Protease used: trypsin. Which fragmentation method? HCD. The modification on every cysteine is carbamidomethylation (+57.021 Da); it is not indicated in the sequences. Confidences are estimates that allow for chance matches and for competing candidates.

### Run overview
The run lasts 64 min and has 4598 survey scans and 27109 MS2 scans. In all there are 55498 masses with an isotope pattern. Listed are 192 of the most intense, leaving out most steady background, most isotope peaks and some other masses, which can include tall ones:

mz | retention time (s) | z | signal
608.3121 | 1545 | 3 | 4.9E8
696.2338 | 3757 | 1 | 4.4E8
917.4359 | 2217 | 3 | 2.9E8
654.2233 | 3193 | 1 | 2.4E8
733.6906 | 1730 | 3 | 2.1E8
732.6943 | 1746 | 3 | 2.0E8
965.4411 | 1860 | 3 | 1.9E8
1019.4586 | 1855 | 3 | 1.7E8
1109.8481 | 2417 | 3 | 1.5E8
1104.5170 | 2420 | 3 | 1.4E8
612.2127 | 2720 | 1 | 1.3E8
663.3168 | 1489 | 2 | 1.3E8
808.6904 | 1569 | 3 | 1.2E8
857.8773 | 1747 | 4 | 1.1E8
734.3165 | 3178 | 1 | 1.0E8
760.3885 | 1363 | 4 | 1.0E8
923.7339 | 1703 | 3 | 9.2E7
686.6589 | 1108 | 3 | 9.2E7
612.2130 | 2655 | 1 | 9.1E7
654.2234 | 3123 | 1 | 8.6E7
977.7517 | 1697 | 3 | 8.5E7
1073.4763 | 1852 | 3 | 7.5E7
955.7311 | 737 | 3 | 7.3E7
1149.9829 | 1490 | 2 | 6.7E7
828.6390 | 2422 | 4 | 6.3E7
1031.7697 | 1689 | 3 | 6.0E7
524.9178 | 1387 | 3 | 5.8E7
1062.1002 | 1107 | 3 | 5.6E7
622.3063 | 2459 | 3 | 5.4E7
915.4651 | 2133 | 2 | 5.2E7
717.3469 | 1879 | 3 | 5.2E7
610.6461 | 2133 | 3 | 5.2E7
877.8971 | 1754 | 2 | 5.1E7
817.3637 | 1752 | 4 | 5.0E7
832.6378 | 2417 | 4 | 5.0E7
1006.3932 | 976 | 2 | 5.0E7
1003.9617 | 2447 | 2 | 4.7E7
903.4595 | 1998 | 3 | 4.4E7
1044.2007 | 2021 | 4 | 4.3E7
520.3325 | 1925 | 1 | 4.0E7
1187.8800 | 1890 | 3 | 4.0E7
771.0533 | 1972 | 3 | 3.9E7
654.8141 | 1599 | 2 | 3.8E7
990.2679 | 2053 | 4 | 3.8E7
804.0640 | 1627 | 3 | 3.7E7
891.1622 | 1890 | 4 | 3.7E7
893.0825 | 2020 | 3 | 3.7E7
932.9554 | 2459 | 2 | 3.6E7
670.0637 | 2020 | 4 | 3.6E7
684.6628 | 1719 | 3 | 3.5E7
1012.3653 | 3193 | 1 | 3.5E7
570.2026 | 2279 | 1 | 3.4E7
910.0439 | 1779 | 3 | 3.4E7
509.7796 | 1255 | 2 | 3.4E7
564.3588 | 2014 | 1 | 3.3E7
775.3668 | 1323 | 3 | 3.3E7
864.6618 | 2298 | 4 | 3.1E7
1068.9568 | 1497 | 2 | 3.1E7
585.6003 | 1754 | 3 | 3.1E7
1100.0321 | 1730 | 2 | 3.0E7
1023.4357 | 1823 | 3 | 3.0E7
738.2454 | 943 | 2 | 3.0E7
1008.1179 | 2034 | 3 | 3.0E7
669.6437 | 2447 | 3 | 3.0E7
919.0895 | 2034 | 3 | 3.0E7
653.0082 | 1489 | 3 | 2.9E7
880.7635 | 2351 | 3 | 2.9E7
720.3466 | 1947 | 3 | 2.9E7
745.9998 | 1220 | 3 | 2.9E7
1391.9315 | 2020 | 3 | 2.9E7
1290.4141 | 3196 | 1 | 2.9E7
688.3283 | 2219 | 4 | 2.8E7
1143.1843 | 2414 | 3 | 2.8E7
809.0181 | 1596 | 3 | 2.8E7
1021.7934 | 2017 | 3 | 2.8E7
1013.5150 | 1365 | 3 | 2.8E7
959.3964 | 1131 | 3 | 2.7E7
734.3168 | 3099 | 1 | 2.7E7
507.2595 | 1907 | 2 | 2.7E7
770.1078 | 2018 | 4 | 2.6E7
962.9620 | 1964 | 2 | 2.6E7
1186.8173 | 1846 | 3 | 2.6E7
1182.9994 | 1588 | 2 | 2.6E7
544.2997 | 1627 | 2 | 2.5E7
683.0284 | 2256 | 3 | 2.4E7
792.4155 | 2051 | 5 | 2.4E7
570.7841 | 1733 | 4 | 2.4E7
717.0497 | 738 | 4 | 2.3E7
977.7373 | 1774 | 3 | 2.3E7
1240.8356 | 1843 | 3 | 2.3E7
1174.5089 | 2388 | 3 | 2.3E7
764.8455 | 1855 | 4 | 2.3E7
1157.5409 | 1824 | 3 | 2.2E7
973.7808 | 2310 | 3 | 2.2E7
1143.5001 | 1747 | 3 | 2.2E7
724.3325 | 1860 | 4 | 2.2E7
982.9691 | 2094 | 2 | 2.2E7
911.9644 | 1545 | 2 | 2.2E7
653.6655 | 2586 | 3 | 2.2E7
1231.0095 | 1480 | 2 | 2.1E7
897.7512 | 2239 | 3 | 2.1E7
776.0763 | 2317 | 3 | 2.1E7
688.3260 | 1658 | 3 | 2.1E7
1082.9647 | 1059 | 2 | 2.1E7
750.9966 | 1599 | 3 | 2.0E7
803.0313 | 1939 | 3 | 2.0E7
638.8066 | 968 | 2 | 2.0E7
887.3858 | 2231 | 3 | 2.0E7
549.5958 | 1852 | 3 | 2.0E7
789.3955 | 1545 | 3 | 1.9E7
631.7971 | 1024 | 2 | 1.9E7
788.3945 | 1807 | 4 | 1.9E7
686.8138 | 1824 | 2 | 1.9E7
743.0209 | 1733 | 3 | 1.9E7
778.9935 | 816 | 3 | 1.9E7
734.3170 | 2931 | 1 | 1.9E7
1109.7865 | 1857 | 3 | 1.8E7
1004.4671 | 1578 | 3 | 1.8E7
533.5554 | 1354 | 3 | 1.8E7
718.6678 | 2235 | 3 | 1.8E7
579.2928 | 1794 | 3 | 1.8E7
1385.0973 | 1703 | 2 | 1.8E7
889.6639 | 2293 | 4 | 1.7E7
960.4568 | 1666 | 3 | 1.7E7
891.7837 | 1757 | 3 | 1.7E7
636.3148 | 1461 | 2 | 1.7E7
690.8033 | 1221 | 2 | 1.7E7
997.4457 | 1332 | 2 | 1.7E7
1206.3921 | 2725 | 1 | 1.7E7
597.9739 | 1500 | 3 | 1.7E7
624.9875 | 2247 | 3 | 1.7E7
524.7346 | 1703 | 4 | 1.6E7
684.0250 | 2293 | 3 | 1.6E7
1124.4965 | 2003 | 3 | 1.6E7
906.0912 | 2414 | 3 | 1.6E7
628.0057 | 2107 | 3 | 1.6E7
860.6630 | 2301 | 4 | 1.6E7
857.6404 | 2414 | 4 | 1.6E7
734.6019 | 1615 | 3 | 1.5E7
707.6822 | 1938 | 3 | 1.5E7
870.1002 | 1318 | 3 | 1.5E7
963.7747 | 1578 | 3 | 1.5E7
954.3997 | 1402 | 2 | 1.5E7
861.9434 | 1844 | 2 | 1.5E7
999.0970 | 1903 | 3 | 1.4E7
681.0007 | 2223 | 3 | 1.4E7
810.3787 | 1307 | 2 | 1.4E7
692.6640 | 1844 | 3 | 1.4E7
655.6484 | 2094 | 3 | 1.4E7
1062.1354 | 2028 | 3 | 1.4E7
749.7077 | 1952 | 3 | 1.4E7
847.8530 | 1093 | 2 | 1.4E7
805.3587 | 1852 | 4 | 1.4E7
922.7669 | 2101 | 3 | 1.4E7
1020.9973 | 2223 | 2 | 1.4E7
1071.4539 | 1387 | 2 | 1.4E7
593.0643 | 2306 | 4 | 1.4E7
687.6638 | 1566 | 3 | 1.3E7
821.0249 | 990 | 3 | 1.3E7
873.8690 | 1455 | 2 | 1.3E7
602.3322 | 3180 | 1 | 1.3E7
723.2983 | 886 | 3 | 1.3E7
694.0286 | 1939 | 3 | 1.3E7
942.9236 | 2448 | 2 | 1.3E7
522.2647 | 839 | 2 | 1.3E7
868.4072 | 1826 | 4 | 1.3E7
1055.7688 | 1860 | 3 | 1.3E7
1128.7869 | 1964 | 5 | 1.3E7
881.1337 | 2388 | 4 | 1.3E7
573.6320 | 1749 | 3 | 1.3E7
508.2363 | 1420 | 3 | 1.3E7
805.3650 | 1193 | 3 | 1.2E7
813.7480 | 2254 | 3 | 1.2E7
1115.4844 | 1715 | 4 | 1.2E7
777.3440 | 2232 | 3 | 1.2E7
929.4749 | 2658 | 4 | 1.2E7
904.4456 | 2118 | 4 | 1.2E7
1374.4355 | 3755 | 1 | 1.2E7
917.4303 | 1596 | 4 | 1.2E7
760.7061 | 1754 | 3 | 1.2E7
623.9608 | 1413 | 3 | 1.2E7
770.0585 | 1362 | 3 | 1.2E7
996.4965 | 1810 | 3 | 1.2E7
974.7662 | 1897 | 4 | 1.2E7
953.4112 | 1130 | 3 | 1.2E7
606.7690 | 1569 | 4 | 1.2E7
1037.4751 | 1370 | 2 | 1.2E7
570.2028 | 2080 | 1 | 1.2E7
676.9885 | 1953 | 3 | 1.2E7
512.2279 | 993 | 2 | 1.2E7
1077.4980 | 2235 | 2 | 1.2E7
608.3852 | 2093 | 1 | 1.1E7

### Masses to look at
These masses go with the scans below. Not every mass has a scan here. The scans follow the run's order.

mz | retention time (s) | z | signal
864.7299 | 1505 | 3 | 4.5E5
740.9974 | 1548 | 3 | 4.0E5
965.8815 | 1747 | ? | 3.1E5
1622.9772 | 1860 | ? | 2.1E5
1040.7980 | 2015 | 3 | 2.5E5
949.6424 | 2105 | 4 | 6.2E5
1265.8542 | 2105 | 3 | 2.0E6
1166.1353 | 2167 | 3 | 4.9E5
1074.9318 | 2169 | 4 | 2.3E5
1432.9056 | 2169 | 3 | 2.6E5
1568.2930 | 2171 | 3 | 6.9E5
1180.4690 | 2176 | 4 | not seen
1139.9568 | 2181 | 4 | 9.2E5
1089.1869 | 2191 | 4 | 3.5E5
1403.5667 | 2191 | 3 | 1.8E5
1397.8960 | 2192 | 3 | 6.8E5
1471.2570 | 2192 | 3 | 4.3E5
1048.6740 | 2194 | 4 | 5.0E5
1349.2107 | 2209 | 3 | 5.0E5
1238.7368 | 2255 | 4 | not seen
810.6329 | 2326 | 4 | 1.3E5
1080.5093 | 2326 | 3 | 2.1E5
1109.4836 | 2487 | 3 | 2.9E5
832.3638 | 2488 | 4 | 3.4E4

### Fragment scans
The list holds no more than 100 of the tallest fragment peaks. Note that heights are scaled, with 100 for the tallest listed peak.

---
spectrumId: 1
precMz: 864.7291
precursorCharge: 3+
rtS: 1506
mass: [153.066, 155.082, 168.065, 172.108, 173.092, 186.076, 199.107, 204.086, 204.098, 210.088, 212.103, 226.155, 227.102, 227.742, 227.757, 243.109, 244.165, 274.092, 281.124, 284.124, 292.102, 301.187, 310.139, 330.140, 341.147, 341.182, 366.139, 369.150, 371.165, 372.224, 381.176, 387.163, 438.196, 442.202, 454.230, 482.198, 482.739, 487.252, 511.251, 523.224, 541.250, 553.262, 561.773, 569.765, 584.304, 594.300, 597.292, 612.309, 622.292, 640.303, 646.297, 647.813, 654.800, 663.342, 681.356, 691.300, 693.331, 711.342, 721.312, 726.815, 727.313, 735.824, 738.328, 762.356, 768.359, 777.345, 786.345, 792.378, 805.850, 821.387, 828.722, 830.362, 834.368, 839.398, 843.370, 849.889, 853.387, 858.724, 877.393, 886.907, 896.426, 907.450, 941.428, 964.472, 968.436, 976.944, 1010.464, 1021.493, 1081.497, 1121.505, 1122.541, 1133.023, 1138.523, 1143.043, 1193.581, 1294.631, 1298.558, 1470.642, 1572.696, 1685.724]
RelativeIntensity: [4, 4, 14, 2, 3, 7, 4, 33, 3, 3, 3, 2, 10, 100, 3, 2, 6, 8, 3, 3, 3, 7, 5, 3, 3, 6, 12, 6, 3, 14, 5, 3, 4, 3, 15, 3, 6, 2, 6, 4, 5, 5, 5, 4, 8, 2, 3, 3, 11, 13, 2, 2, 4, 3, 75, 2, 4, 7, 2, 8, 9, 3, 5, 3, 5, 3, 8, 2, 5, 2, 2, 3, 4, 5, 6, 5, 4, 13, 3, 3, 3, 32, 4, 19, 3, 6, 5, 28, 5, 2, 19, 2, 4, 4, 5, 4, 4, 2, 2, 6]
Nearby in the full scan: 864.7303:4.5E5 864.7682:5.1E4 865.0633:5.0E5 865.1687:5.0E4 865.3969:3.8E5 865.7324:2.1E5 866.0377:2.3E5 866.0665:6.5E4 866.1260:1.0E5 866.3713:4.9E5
Hits:
#1 AGGGSGPGVAGAGNAGCTATGGPEPPDAGPK, probability 99%
Fragment matches: 155.082 is internal GP, 173.092 is internal TA, 199.107 is internal PE-28, 212.103 is internal GPG, 226.155 is y2-18, 227.102 is internal PE, 243.109 is b4, 244.165 is y2, 284.124 is internal GPE, 301.187 is y3, 310.139 is internal PPD, 330.140 is b5, 341.147 is internal GGPE, 341.182 is y7^2+, 369.150 is b6-18, 372.224 is y4, 381.176 is internal GPEP, 387.163 is b6, 438.196 is internal PPDAG, 454.230 is y9^2+, 482.739 is y10^2+, 487.252 is y5, 511.251 is y11^2+, 523.224 is b8-18, 553.262 is y12-17^2+, 561.773 is y12^2+, 584.304 is y6, 597.292 is y13^2+, 612.309 is a9, 622.292 is b9-18, 640.303 is b9, 647.813 is y14^2+, 663.342 is y7-18, 681.356 is y7, 693.331 is b10-18, 711.342 is b10, 768.359 is b11, 821.387 is b12-18, 839.398 is b12, 858.724 is precursor-18^3+, 877.393 is y19^2+, 896.426 is b13, 907.450 is y9, 941.428 is y21^2+, 964.472 is y10, 968.436 is y22-17^2+, 976.944 is y22^2+, 1010.464 is b14, 1021.493 is y11, 1081.497 is b15, 1121.505 is b16-17, 1122.541 is y12, 1138.523 is b16, 1193.581 is y13, 1294.631 is y14, 1298.558 is b17, 1470.642 is b19, 1685.724 is b22

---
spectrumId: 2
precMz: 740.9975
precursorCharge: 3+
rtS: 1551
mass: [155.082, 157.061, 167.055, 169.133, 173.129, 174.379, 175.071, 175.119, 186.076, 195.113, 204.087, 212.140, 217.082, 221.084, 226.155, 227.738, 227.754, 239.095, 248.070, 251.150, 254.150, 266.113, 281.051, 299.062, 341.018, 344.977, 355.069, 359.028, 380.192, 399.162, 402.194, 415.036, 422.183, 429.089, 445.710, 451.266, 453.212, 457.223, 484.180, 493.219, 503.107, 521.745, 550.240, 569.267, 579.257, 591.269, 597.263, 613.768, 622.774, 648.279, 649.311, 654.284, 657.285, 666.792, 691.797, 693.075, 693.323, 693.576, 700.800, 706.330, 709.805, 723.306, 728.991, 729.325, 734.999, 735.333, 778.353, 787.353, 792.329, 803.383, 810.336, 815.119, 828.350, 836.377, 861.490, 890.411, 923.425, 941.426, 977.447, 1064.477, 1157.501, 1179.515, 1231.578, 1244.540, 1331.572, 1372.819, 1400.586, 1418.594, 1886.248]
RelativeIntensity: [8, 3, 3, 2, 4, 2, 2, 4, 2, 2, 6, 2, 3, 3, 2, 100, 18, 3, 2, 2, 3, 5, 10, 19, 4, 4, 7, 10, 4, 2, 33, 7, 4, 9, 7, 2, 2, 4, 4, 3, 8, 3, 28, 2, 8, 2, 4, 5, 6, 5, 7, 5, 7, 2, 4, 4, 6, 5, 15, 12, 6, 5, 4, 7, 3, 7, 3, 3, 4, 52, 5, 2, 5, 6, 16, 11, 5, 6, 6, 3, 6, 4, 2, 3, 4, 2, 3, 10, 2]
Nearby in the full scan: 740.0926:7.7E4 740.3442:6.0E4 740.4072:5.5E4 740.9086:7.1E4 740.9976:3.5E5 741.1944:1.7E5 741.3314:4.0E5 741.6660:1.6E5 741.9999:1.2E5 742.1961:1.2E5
Hits:
#1 SDSHGLGSSLTDSSSPGVGASCR, probability 99%
Fragment matches: 155.082 is internal PG, 175.071 is a2, 175.119 is y1, 217.082 is internal TD, 248.070 is internal SC, 254.150 is internal PGV, 402.194 is y8^2+, 422.183 is y3, 445.710 is y9^2+, 484.180 is b5, 493.219 is y4, 521.745 is b11^2+, 550.240 is y5, 569.267 is a6, 579.257 is b12^2+, 597.263 is b6, 613.768 is b13-18^2+, 622.774 is b13^2+, 649.311 is y6, 654.284 is b7, 657.285 is b14-18^2+, 700.800 is b15-18^2+, 706.330 is y7, 709.805 is b15^2+, 723.306 is b8-18, 734.999 is precursor-18^3+, 735.333 is precursor-18^3+ 13C, 803.383 is y8, 810.336 is b9-18, 828.350 is b9, 836.377 is b18^2+, 890.411 is y9, 923.425 is b10-18, 941.426 is b10, 977.447 is y10, 1064.477 is y11, 1157.501 is b12, 1179.515 is y12, 1244.540 is b13, 1331.572 is b14, 1400.586 is b15-18, 1418.594 is b15

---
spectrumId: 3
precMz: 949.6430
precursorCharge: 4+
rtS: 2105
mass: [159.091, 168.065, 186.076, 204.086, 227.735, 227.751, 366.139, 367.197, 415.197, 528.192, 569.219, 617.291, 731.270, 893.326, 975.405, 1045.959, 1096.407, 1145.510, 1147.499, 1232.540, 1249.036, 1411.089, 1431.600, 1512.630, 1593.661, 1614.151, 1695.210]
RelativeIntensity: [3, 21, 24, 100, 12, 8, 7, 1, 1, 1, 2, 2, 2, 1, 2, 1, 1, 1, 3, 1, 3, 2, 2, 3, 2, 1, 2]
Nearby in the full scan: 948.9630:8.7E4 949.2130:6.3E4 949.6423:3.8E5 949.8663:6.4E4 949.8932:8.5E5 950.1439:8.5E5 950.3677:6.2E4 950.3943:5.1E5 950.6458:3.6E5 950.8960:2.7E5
Hits:
#1 LDWLGN[Glycan:HexNAc6Hex3]CSGLNDESYGYK, probability 90%
Fragment matches: 159.091 is immonium W, 168.065 is HexNAc-2H2O oxonium, 186.076 is HexNAc-H2O oxonium, 204.086 is HexNAc oxonium, 366.139 is HexHexNAc oxonium, 367.197 is y3, 415.197 is b3, 528.192 is Hex2HexNAc oxonium, 617.291 is y5, 975.405 is y8, 1045.959 is Y0^2+, 1145.510 is y10, 1147.499 is Y1^2+, 1232.540 is y11, 1249.036 is Y2^2+, 1411.089 is Y4^2+

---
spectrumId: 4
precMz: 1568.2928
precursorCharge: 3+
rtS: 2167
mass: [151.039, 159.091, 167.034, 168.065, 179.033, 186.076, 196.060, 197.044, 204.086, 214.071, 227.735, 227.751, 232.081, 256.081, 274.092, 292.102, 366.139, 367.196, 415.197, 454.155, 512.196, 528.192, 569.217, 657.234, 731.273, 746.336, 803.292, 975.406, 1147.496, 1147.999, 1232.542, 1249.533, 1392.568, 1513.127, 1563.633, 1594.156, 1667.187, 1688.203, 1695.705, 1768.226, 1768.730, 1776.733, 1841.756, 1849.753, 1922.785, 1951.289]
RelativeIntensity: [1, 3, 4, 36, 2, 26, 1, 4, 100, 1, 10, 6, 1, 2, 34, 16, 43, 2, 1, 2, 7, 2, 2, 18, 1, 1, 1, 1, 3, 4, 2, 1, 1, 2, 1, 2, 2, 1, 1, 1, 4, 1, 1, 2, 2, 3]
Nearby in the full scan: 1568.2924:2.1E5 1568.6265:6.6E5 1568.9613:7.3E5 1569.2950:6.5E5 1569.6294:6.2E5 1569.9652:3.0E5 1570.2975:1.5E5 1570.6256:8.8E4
Hits: no confident match

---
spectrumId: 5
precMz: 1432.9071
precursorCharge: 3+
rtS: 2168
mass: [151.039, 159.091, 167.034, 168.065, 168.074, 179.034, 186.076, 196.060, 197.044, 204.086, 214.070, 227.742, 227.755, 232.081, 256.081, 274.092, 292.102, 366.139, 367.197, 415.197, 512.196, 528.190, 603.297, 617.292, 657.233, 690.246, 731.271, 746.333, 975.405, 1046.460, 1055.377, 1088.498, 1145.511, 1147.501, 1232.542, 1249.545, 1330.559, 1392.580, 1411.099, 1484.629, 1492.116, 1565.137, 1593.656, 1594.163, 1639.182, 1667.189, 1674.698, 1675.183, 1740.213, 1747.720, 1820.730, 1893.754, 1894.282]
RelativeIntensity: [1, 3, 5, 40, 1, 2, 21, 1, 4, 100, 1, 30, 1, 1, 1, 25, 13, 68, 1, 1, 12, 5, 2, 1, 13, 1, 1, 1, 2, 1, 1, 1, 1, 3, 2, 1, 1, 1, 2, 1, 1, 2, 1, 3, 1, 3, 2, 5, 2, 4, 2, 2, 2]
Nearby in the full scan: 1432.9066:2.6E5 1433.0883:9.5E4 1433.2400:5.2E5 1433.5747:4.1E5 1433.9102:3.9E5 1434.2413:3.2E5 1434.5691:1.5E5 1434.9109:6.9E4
Hits:
#1 LDWLGNCSGLNDESYGYK with an N-glycan of about 2206 Da, composition not settled, probability 90%
Fragment matches: 159.091 is immonium W, 168.065 is HexNAc-2H2O oxonium, 186.076 is HexNAc-H2O oxonium, 204.086 is HexNAc oxonium, 274.092 is NeuAc-H2O oxonium, 292.102 is NeuAc oxonium, 366.139 is HexHexNAc oxonium, 367.197 is y3, 415.197 is b3, 512.196 is HexHexNAcFuc oxonium, 528.190 is Hex2HexNAc oxonium, 617.292 is y5, 657.233 is HexHexNAcNeuAc oxonium, 746.333 is y6, 975.405 is y8, 1088.498 is y9, 1145.511 is y10, 1147.501 is Y1^2+, 1232.542 is y11, 1392.580 is y12, 1411.099 is Y4^2+, 1492.116 is Y5^2+

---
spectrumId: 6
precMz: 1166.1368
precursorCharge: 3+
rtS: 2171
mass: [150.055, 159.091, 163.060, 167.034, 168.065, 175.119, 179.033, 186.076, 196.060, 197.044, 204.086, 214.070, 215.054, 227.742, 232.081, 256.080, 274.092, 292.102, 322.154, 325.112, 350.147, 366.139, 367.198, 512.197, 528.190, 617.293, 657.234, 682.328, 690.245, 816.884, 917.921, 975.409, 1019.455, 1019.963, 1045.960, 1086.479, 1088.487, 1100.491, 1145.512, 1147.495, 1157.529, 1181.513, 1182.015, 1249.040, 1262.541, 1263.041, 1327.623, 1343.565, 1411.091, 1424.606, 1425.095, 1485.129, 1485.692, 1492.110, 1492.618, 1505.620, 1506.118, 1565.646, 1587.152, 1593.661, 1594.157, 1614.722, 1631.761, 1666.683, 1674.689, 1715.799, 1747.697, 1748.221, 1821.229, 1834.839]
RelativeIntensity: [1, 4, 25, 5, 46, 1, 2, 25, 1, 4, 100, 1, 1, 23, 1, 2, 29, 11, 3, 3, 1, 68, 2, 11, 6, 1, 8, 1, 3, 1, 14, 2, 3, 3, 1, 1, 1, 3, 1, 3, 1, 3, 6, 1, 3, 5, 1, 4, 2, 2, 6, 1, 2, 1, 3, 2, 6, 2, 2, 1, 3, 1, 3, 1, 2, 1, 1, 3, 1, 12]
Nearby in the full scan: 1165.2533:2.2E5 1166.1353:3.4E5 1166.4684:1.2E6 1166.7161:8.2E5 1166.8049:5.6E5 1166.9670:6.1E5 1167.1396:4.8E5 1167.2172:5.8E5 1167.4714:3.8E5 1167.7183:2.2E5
Hits:
#1 LDWLGNCSGLNDESYGYK carrying about 1403 Da of N-glycan of unsettled composition, taking the precursor as the M+2 isotope peak, probability 90%
Fragment matches: 159.091 is immonium W, 168.065 is HexNAc-2H2O oxonium, 186.076 is HexNAc-H2O oxonium, 204.086 is HexNAc oxonium, 366.139 is HexHexNAc oxonium, 367.198 is y3, 512.197 is HexHexNAcFuc oxonium, 528.190 is Hex2HexNAc oxonium, 617.293 is y5, 975.409 is y8, 1045.960 is Y0^2+, 1088.487 is y9, 1145.512 is y10, 1147.495 is Y1^2+, 1249.040 is Y2^2+, 1411.091 is Y4^2+, 1492.110 is Y5^2+, 1492.618 is Y5^2+ 13C

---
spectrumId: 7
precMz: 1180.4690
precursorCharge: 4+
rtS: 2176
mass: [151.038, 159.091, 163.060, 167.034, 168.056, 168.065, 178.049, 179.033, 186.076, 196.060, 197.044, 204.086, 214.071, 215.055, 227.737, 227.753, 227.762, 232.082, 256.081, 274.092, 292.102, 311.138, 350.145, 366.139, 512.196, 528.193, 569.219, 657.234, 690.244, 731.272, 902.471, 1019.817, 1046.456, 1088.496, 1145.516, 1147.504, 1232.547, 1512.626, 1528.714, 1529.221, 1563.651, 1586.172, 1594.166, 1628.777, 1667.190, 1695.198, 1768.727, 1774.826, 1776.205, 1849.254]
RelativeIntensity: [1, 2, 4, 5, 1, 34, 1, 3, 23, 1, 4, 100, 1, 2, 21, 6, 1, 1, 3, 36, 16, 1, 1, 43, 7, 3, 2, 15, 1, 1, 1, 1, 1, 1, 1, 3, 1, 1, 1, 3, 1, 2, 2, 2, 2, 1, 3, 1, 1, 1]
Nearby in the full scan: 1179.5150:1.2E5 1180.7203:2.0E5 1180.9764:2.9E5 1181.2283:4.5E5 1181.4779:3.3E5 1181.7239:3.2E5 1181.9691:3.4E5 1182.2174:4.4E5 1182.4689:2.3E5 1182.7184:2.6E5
Hits: unidentified

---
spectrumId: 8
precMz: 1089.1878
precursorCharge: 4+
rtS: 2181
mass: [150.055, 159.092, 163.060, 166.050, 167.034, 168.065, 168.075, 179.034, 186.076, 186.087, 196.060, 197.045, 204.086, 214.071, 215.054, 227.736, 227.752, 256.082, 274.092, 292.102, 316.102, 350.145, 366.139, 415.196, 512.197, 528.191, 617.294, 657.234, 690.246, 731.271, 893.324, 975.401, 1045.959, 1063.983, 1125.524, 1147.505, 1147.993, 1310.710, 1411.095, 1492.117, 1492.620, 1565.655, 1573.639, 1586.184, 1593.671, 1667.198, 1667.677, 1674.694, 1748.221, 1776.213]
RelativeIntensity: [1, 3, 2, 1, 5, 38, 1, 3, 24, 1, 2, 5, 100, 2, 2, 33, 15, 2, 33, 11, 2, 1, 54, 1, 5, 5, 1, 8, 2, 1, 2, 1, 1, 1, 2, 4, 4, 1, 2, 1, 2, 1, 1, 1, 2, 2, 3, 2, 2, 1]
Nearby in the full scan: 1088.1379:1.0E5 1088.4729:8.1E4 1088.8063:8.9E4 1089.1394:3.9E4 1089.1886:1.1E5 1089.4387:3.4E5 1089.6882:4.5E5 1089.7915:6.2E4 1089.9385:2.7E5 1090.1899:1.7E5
Hits: unidentified

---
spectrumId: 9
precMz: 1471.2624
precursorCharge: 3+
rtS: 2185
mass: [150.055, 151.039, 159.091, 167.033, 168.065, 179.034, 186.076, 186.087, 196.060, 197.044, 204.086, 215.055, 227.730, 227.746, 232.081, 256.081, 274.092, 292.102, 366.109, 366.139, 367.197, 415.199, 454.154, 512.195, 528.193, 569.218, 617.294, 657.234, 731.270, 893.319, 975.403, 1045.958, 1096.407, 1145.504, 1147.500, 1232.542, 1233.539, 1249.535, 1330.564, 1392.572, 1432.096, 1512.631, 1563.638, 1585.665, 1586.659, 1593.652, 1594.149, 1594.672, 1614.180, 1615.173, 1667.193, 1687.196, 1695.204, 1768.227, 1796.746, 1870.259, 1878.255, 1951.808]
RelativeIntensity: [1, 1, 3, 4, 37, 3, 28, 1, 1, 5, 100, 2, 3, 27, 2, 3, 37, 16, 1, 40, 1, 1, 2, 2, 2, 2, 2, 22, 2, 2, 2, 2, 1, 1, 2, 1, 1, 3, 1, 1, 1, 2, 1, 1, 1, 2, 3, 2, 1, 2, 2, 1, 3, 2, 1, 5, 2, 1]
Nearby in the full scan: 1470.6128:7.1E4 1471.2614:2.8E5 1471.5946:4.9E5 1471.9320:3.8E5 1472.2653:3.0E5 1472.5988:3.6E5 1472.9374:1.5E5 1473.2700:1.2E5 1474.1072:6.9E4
Hits:
#1 LDWLGNCSGLNDESYGYK carrying about 2321 Da of N-glycan of unsettled composition, probability 90%
Fragment matches: 159.091 is immonium W, 168.065 is HexNAc-2H2O oxonium, 186.076 is HexNAc-H2O oxonium, 204.086 is HexNAc oxonium, 366.139 is HexHexNAc oxonium, 367.197 is y3, 415.199 is b3, 512.195 is HexHexNAcFuc oxonium, 528.193 is Hex2HexNAc oxonium, 617.294 is y5, 975.403 is y8, 1045.958 is Y0^2+, 1145.504 is y10, 1147.500 is Y1^2+, 1232.542 is y11, 1233.539 is y11 13C, 1392.572 is y12, 1563.638 is y14

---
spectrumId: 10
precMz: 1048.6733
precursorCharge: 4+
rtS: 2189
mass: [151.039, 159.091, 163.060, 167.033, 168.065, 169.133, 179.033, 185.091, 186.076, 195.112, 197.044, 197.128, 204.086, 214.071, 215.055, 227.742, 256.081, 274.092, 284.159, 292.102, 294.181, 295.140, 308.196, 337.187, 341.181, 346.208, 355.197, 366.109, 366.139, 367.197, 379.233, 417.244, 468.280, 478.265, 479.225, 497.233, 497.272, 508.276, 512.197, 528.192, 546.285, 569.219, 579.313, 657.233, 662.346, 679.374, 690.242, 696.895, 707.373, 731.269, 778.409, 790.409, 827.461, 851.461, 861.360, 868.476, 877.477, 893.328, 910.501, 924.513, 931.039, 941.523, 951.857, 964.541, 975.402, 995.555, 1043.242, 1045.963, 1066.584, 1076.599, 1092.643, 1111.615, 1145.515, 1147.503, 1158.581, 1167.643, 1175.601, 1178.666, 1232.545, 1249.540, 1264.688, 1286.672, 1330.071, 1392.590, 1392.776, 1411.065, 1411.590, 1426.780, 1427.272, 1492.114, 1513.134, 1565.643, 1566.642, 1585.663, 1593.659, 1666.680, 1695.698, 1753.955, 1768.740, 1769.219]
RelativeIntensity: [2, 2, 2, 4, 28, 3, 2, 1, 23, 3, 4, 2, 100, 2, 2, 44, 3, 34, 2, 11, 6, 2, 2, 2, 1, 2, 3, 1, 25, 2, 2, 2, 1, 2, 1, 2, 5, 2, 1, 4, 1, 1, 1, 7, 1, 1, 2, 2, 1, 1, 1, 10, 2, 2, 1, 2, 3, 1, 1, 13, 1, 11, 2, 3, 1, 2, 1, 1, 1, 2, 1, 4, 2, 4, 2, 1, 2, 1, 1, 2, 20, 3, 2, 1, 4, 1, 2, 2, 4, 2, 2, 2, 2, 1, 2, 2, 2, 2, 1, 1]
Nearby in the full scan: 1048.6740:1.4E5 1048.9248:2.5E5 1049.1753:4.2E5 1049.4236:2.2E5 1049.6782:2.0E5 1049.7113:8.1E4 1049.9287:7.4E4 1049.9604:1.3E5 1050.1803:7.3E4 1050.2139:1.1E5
Hits:
#1 LDWLGNCSGLNDESYGYK with an N-glycan of about 2101 Da, composition not settled, probability 90%
Fragment matches: 159.091 is immonium W, 168.065 is HexNAc-2H2O oxonium, 186.076 is HexNAc-H2O oxonium, 204.086 is HexNAc oxonium, 274.092 is NeuAc-H2O oxonium, 292.102 is NeuAc oxonium, 366.139 is HexHexNAc oxonium, 367.197 is y3, 512.197 is HexHexNAcFuc oxonium, 528.192 is Hex2HexNAc oxonium, 657.233 is HexHexNAcNeuAc oxonium, 861.360 is y7, 975.402 is y8, 1045.963 is Y0^2+, 1145.515 is y10, 1147.503 is Y1^2+, 1232.545 is y11, 1330.071 is Y3^2+, 1392.590 is y12, 1492.114 is Y5^2+

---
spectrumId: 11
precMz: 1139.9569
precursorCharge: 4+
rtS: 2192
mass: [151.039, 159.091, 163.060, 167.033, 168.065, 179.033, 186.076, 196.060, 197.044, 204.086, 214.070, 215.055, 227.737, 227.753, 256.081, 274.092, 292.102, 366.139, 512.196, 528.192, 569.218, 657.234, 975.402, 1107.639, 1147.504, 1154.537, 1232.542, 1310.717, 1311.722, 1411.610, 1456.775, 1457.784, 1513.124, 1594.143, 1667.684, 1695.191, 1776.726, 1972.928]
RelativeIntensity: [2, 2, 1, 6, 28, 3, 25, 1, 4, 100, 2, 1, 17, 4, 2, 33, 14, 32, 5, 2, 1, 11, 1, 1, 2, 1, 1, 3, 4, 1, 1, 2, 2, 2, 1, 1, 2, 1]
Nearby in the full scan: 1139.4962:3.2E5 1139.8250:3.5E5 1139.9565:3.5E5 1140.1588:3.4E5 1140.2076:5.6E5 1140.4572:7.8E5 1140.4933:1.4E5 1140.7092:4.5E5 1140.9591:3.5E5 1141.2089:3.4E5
Hits: unidentified

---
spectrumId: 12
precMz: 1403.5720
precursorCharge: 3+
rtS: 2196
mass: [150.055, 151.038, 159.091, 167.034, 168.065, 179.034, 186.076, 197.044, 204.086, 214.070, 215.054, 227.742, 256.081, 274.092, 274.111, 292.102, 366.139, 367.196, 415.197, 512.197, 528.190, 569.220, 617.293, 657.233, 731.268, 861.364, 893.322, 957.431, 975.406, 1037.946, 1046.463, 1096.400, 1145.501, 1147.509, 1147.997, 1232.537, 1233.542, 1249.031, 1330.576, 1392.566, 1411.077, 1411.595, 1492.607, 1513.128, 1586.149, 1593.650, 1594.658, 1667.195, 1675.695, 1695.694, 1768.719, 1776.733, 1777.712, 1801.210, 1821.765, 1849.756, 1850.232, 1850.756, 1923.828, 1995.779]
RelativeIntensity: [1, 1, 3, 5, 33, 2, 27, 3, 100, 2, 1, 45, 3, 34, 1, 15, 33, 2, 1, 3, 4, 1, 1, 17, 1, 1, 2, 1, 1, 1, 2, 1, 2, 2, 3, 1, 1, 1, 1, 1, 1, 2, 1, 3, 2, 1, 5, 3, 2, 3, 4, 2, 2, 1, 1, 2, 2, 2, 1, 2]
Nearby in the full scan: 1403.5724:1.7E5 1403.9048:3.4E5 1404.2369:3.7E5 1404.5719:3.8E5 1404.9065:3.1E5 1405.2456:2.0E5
Hits:
#1 LDWLGNCSGLNDESYGYK plus an N-glycan near 2118 Da; its composition is open, probability 90%
Fragment matches: 159.091 is immonium W, 168.065 is HexNAc-2H2O oxonium, 186.076 is HexNAc-H2O oxonium, 204.086 is HexNAc oxonium, 366.139 is HexHexNAc oxonium, 367.196 is y3, 415.197 is b3, 512.197 is HexHexNAcFuc oxonium, 528.190 is Hex2HexNAc oxonium, 617.293 is y5, 861.364 is y7, 975.406 is y8, 1145.501 is y10, 1147.509 is Y1^2+, 1232.537 is y11, 1233.542 is y11 13C, 1249.031 is Y2^2+, 1392.566 is y12, 1411.077 is Y4^2+

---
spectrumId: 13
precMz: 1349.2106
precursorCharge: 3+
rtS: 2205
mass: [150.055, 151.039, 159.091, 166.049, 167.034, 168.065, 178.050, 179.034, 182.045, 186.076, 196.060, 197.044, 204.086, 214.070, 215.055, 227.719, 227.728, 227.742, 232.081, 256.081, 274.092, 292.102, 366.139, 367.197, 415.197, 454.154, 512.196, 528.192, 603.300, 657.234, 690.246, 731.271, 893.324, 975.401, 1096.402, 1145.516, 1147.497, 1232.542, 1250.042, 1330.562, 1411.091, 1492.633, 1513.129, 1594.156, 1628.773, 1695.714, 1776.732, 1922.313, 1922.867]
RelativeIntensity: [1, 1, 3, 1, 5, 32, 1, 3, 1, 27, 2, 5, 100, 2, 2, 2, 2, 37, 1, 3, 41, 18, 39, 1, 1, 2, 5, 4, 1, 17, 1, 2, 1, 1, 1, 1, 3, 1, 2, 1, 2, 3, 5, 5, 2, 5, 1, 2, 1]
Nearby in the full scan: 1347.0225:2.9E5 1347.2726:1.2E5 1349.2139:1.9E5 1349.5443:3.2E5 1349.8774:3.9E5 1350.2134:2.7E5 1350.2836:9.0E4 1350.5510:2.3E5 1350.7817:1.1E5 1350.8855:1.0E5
Hits:
#1 LDWLGNCSGLNDESYGYK plus an N-glycan near 1955 Da; its composition is open, probability 90%
Fragment matches: 159.091 is immonium W, 168.065 is HexNAc-2H2O oxonium, 186.076 is HexNAc-H2O oxonium, 204.086 is HexNAc oxonium, 274.092 is NeuAc-H2O oxonium, 292.102 is NeuAc oxonium, 366.139 is HexHexNAc oxonium, 367.197 is y3, 415.197 is b3, 528.192 is Hex2HexNAc oxonium, 657.234 is HexHexNAcNeuAc oxonium, 975.401 is y8, 1145.516 is y10, 1147.497 is Y1^2+, 1232.542 is y11, 1411.091 is Y4^2+

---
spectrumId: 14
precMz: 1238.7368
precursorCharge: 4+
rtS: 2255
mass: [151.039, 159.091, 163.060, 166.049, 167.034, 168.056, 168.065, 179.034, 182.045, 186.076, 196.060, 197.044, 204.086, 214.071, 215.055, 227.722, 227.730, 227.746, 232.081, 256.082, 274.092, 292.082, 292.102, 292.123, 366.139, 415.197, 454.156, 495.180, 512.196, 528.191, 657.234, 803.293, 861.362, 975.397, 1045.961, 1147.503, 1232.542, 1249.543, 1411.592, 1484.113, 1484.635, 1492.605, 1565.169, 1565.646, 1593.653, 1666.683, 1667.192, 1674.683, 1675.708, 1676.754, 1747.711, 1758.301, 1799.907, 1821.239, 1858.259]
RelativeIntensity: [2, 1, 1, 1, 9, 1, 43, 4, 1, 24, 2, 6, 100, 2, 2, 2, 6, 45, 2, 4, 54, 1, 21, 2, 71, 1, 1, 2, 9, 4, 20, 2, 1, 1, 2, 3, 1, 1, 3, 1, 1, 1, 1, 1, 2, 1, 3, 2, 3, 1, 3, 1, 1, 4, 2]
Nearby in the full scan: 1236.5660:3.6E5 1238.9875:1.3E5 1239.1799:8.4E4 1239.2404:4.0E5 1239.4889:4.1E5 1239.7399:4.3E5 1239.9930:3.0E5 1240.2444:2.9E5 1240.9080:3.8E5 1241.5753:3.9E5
Hits:
#1 LDWLGNCSGLNDESYGYK with an N-glycan of about 2861 Da, composition not settled, probability 90%
Fragment matches: 159.091 is immonium W, 168.065 is HexNAc-2H2O oxonium, 186.076 is HexNAc-H2O oxonium, 204.086 is HexNAc oxonium, 274.092 is NeuAc-H2O oxonium, 292.102 is NeuAc oxonium, 366.139 is HexHexNAc oxonium, 415.197 is b3, 528.191 is Hex2HexNAc oxonium, 657.234 is HexHexNAcNeuAc oxonium, 861.362 is y7, 975.397 is y8, 1045.961 is Y0^2+, 1147.503 is Y1^2+, 1232.542 is y11

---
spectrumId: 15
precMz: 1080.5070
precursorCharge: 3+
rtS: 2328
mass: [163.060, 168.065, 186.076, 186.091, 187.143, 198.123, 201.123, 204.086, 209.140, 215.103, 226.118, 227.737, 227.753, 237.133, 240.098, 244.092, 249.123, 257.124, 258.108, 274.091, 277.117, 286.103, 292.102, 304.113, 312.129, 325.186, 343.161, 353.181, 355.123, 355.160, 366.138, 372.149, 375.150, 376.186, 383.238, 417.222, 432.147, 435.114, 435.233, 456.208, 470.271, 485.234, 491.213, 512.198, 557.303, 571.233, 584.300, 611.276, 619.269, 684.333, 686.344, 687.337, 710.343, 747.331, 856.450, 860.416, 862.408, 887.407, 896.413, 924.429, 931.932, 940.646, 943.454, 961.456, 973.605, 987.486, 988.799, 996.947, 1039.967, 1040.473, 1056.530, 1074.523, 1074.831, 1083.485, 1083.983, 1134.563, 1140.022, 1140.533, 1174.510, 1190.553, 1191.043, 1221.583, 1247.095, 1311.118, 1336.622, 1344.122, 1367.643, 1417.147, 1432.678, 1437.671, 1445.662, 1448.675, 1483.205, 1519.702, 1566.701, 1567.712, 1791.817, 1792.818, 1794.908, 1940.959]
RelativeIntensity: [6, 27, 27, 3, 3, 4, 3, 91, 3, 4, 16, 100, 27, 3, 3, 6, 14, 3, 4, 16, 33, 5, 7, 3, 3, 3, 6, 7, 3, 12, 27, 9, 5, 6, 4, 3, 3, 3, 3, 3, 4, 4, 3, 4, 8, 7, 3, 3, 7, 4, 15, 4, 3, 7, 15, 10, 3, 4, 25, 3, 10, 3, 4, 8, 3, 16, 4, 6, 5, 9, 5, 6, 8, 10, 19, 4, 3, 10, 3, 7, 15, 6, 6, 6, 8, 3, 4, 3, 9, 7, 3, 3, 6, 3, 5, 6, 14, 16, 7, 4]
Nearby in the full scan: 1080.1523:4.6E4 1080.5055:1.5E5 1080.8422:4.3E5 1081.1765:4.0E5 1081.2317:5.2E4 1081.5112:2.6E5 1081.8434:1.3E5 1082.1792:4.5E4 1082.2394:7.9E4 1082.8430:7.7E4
Hits:
#1 FEVDQQLTLSSEAPQETDSFMGIESSHVK, probability 99%
Fragment matches: 249.123 is a2, 277.117 is b2, 286.103 is internal SSE-18, 304.113 is internal SSE, 312.129 is internal SSH, 343.161 is internal VDQ, 355.160 is internal PQE, 372.149 is internal DQQ, 375.150 is internal SSEA, 376.186 is b3, 383.238 is y3, 456.208 is internal PQET, 470.271 is y4, 485.234 is internal DQQL, 491.213 is b4, 557.303 is y5, 571.233 is internal PQETD, 619.269 is b5, 686.344 is y6, 747.331 is b6, 856.450 is y8, 860.416 is b7, 887.407 is y16-18^2+, 896.413 is y16^2+, 931.932 is y17^2+, 943.454 is b8-18, 961.456 is b8, 987.486 is y9, 1039.967 is y19^2+, 1040.473 is y19^2+ 13C, 1056.530 is b9-18, 1074.831 is precursor-17^3+, 1083.485 is y20^2+, 1083.983 is y20^2+ 13C, 1134.563 is y10, 1140.022 is y21^2+, 1190.553 is y22^2+, 1221.583 is y11, 1247.095 is y23^2+, 1311.118 is y24^2+, 1336.622 is y12, 1432.678 is y26^2+, 1437.671 is y13, 1448.675 is b13, 1566.701 is y14, 1567.712 is y14 13C, 1791.817 is y16, 1792.818 is y16 13C

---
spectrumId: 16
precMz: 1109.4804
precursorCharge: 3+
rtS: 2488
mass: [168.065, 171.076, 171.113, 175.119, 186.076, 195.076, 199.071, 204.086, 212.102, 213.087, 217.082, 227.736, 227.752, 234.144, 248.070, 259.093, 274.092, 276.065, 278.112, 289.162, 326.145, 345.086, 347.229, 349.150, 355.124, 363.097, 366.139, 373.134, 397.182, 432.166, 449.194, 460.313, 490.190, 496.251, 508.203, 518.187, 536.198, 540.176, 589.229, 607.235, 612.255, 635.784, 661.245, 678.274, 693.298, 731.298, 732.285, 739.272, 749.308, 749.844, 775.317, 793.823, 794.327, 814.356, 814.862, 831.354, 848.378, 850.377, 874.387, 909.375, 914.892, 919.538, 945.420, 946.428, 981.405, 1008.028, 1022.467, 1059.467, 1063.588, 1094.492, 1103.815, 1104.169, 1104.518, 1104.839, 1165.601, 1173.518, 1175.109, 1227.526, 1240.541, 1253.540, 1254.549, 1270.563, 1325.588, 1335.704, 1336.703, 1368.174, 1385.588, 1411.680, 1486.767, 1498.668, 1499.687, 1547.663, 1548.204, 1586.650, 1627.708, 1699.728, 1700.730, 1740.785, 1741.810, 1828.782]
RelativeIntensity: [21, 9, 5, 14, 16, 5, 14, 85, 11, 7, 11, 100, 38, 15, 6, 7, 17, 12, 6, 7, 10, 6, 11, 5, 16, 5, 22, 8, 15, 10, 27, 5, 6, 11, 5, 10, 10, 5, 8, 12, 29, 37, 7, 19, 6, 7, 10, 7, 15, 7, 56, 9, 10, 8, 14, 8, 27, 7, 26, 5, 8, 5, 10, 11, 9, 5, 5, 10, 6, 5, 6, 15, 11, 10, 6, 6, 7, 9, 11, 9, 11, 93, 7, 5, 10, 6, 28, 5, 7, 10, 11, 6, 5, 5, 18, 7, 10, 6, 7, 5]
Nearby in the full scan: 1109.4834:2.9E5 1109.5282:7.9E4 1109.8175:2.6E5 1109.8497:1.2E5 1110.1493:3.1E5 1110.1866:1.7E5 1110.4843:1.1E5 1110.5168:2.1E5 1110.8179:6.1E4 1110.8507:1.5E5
Hits:
#1 EENYAAAVDCYTQAIELDPNNAVYYCNR, probability 99%
Fragment matches: 171.113 is internal AV, 175.119 is y1, 212.102 is internal PN, 213.087 is internal DP, 248.070 is internal DC-28, 259.093 is b2, 276.065 is internal DC, 278.112 is internal NY, 289.162 is y2, 326.145 is internal PNN, 349.150 is internal NYA, 355.124 is b3-18, 373.134 is b3, 397.182 is internal PNNA, 432.166 is y3-17, 449.194 is y3, 496.251 is internal PNNAV, 508.203 is a4, 518.187 is b4-18, 536.198 is b4, 540.176 is internal DCYT, 589.229 is b5-18, 607.235 is b5, 612.255 is y4, 635.784 is y10^2+, 661.245 is b6-17, 678.274 is b6, 693.298 is y11^2+, 731.298 is b7-18, 732.285 is b7-17, 749.308 is b7, 749.844 is y12^2+, 775.317 is y5, 814.356 is y13^2+, 814.862 is y13^2+ 13C, 831.354 is b8-17, 848.378 is b8, 874.387 is y6, 945.420 is y7, 946.428 is y7 13C, 1059.467 is y8, 1103.815 is precursor-17^3+, 1173.518 is y9, 1253.540 is y10-17, 1254.549 is y10-17 13C, 1270.563 is y10, 1385.588 is y11, 1498.668 is y12, 1586.650 is b14, 1627.708 is y13, 1699.728 is b15, 1700.730 is b15 13C, 1740.785 is y14, 1828.782 is b16

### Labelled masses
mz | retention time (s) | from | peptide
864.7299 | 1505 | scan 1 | AGGGSGPGVAGAGNAGCTATGGPEPPDAGPK
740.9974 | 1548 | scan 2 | SDSHGLGSSLTDSSSPGVGASCR
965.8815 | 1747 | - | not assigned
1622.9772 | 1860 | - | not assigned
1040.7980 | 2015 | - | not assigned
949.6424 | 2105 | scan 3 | LDWLGN[Glycan:HexNAc6Hex3]CSGLNDESYGYK
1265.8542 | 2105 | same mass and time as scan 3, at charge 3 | LDWLGN[Glycan:HexNAc6Hex3]CSGLNDESYGYK
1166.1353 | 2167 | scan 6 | LDWLGNCSGLNDESYGYK, glycosylated (about 1403 Da of glycan, composition uncertain), taking the precursor as the M+2 isotope peak
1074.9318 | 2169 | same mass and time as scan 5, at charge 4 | LDWLGNCSGLNDESYGYK plus an N-glycan near 2206 Da; its composition is open
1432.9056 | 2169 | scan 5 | LDWLGNCSGLNDESYGYK, glycosylated (about 2206 Da of glycan, composition uncertain)
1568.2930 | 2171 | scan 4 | not assigned
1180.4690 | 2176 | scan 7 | not assigned
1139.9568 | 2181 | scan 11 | not assigned
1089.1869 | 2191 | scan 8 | not assigned
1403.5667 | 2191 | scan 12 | LDWLGNCSGLNDESYGYK carrying about 2118 Da of N-glycan of unsettled composition
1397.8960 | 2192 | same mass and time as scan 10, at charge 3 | LDWLGNCSGLNDESYGYK carrying about 2101 Da of N-glycan of unsettled composition
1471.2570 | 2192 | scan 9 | LDWLGNCSGLNDESYGYK carrying about 2321 Da of N-glycan of unsettled composition
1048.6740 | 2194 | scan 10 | LDWLGNCSGLNDESYGYK plus an N-glycan near 2101 Da; its composition is open
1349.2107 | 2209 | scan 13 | LDWLGNCSGLNDESYGYK carrying about 1955 Da of N-glycan of unsettled composition
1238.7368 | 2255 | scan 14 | LDWLGNCSGLNDESYGYK, glycosylated (about 2861 Da of glycan, composition uncertain)
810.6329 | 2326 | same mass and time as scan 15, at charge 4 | FEVDQQLTLSSEAPQETDSFMGIESSHVK
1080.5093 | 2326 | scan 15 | FEVDQQLTLSSEAPQETDSFMGIESSHVK
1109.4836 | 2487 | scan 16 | EENYAAAVDCYTQAIELDPNNAVYYCNR
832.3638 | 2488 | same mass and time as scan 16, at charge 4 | EENYAAAVDCYTQAIELDPNNAVYYCNR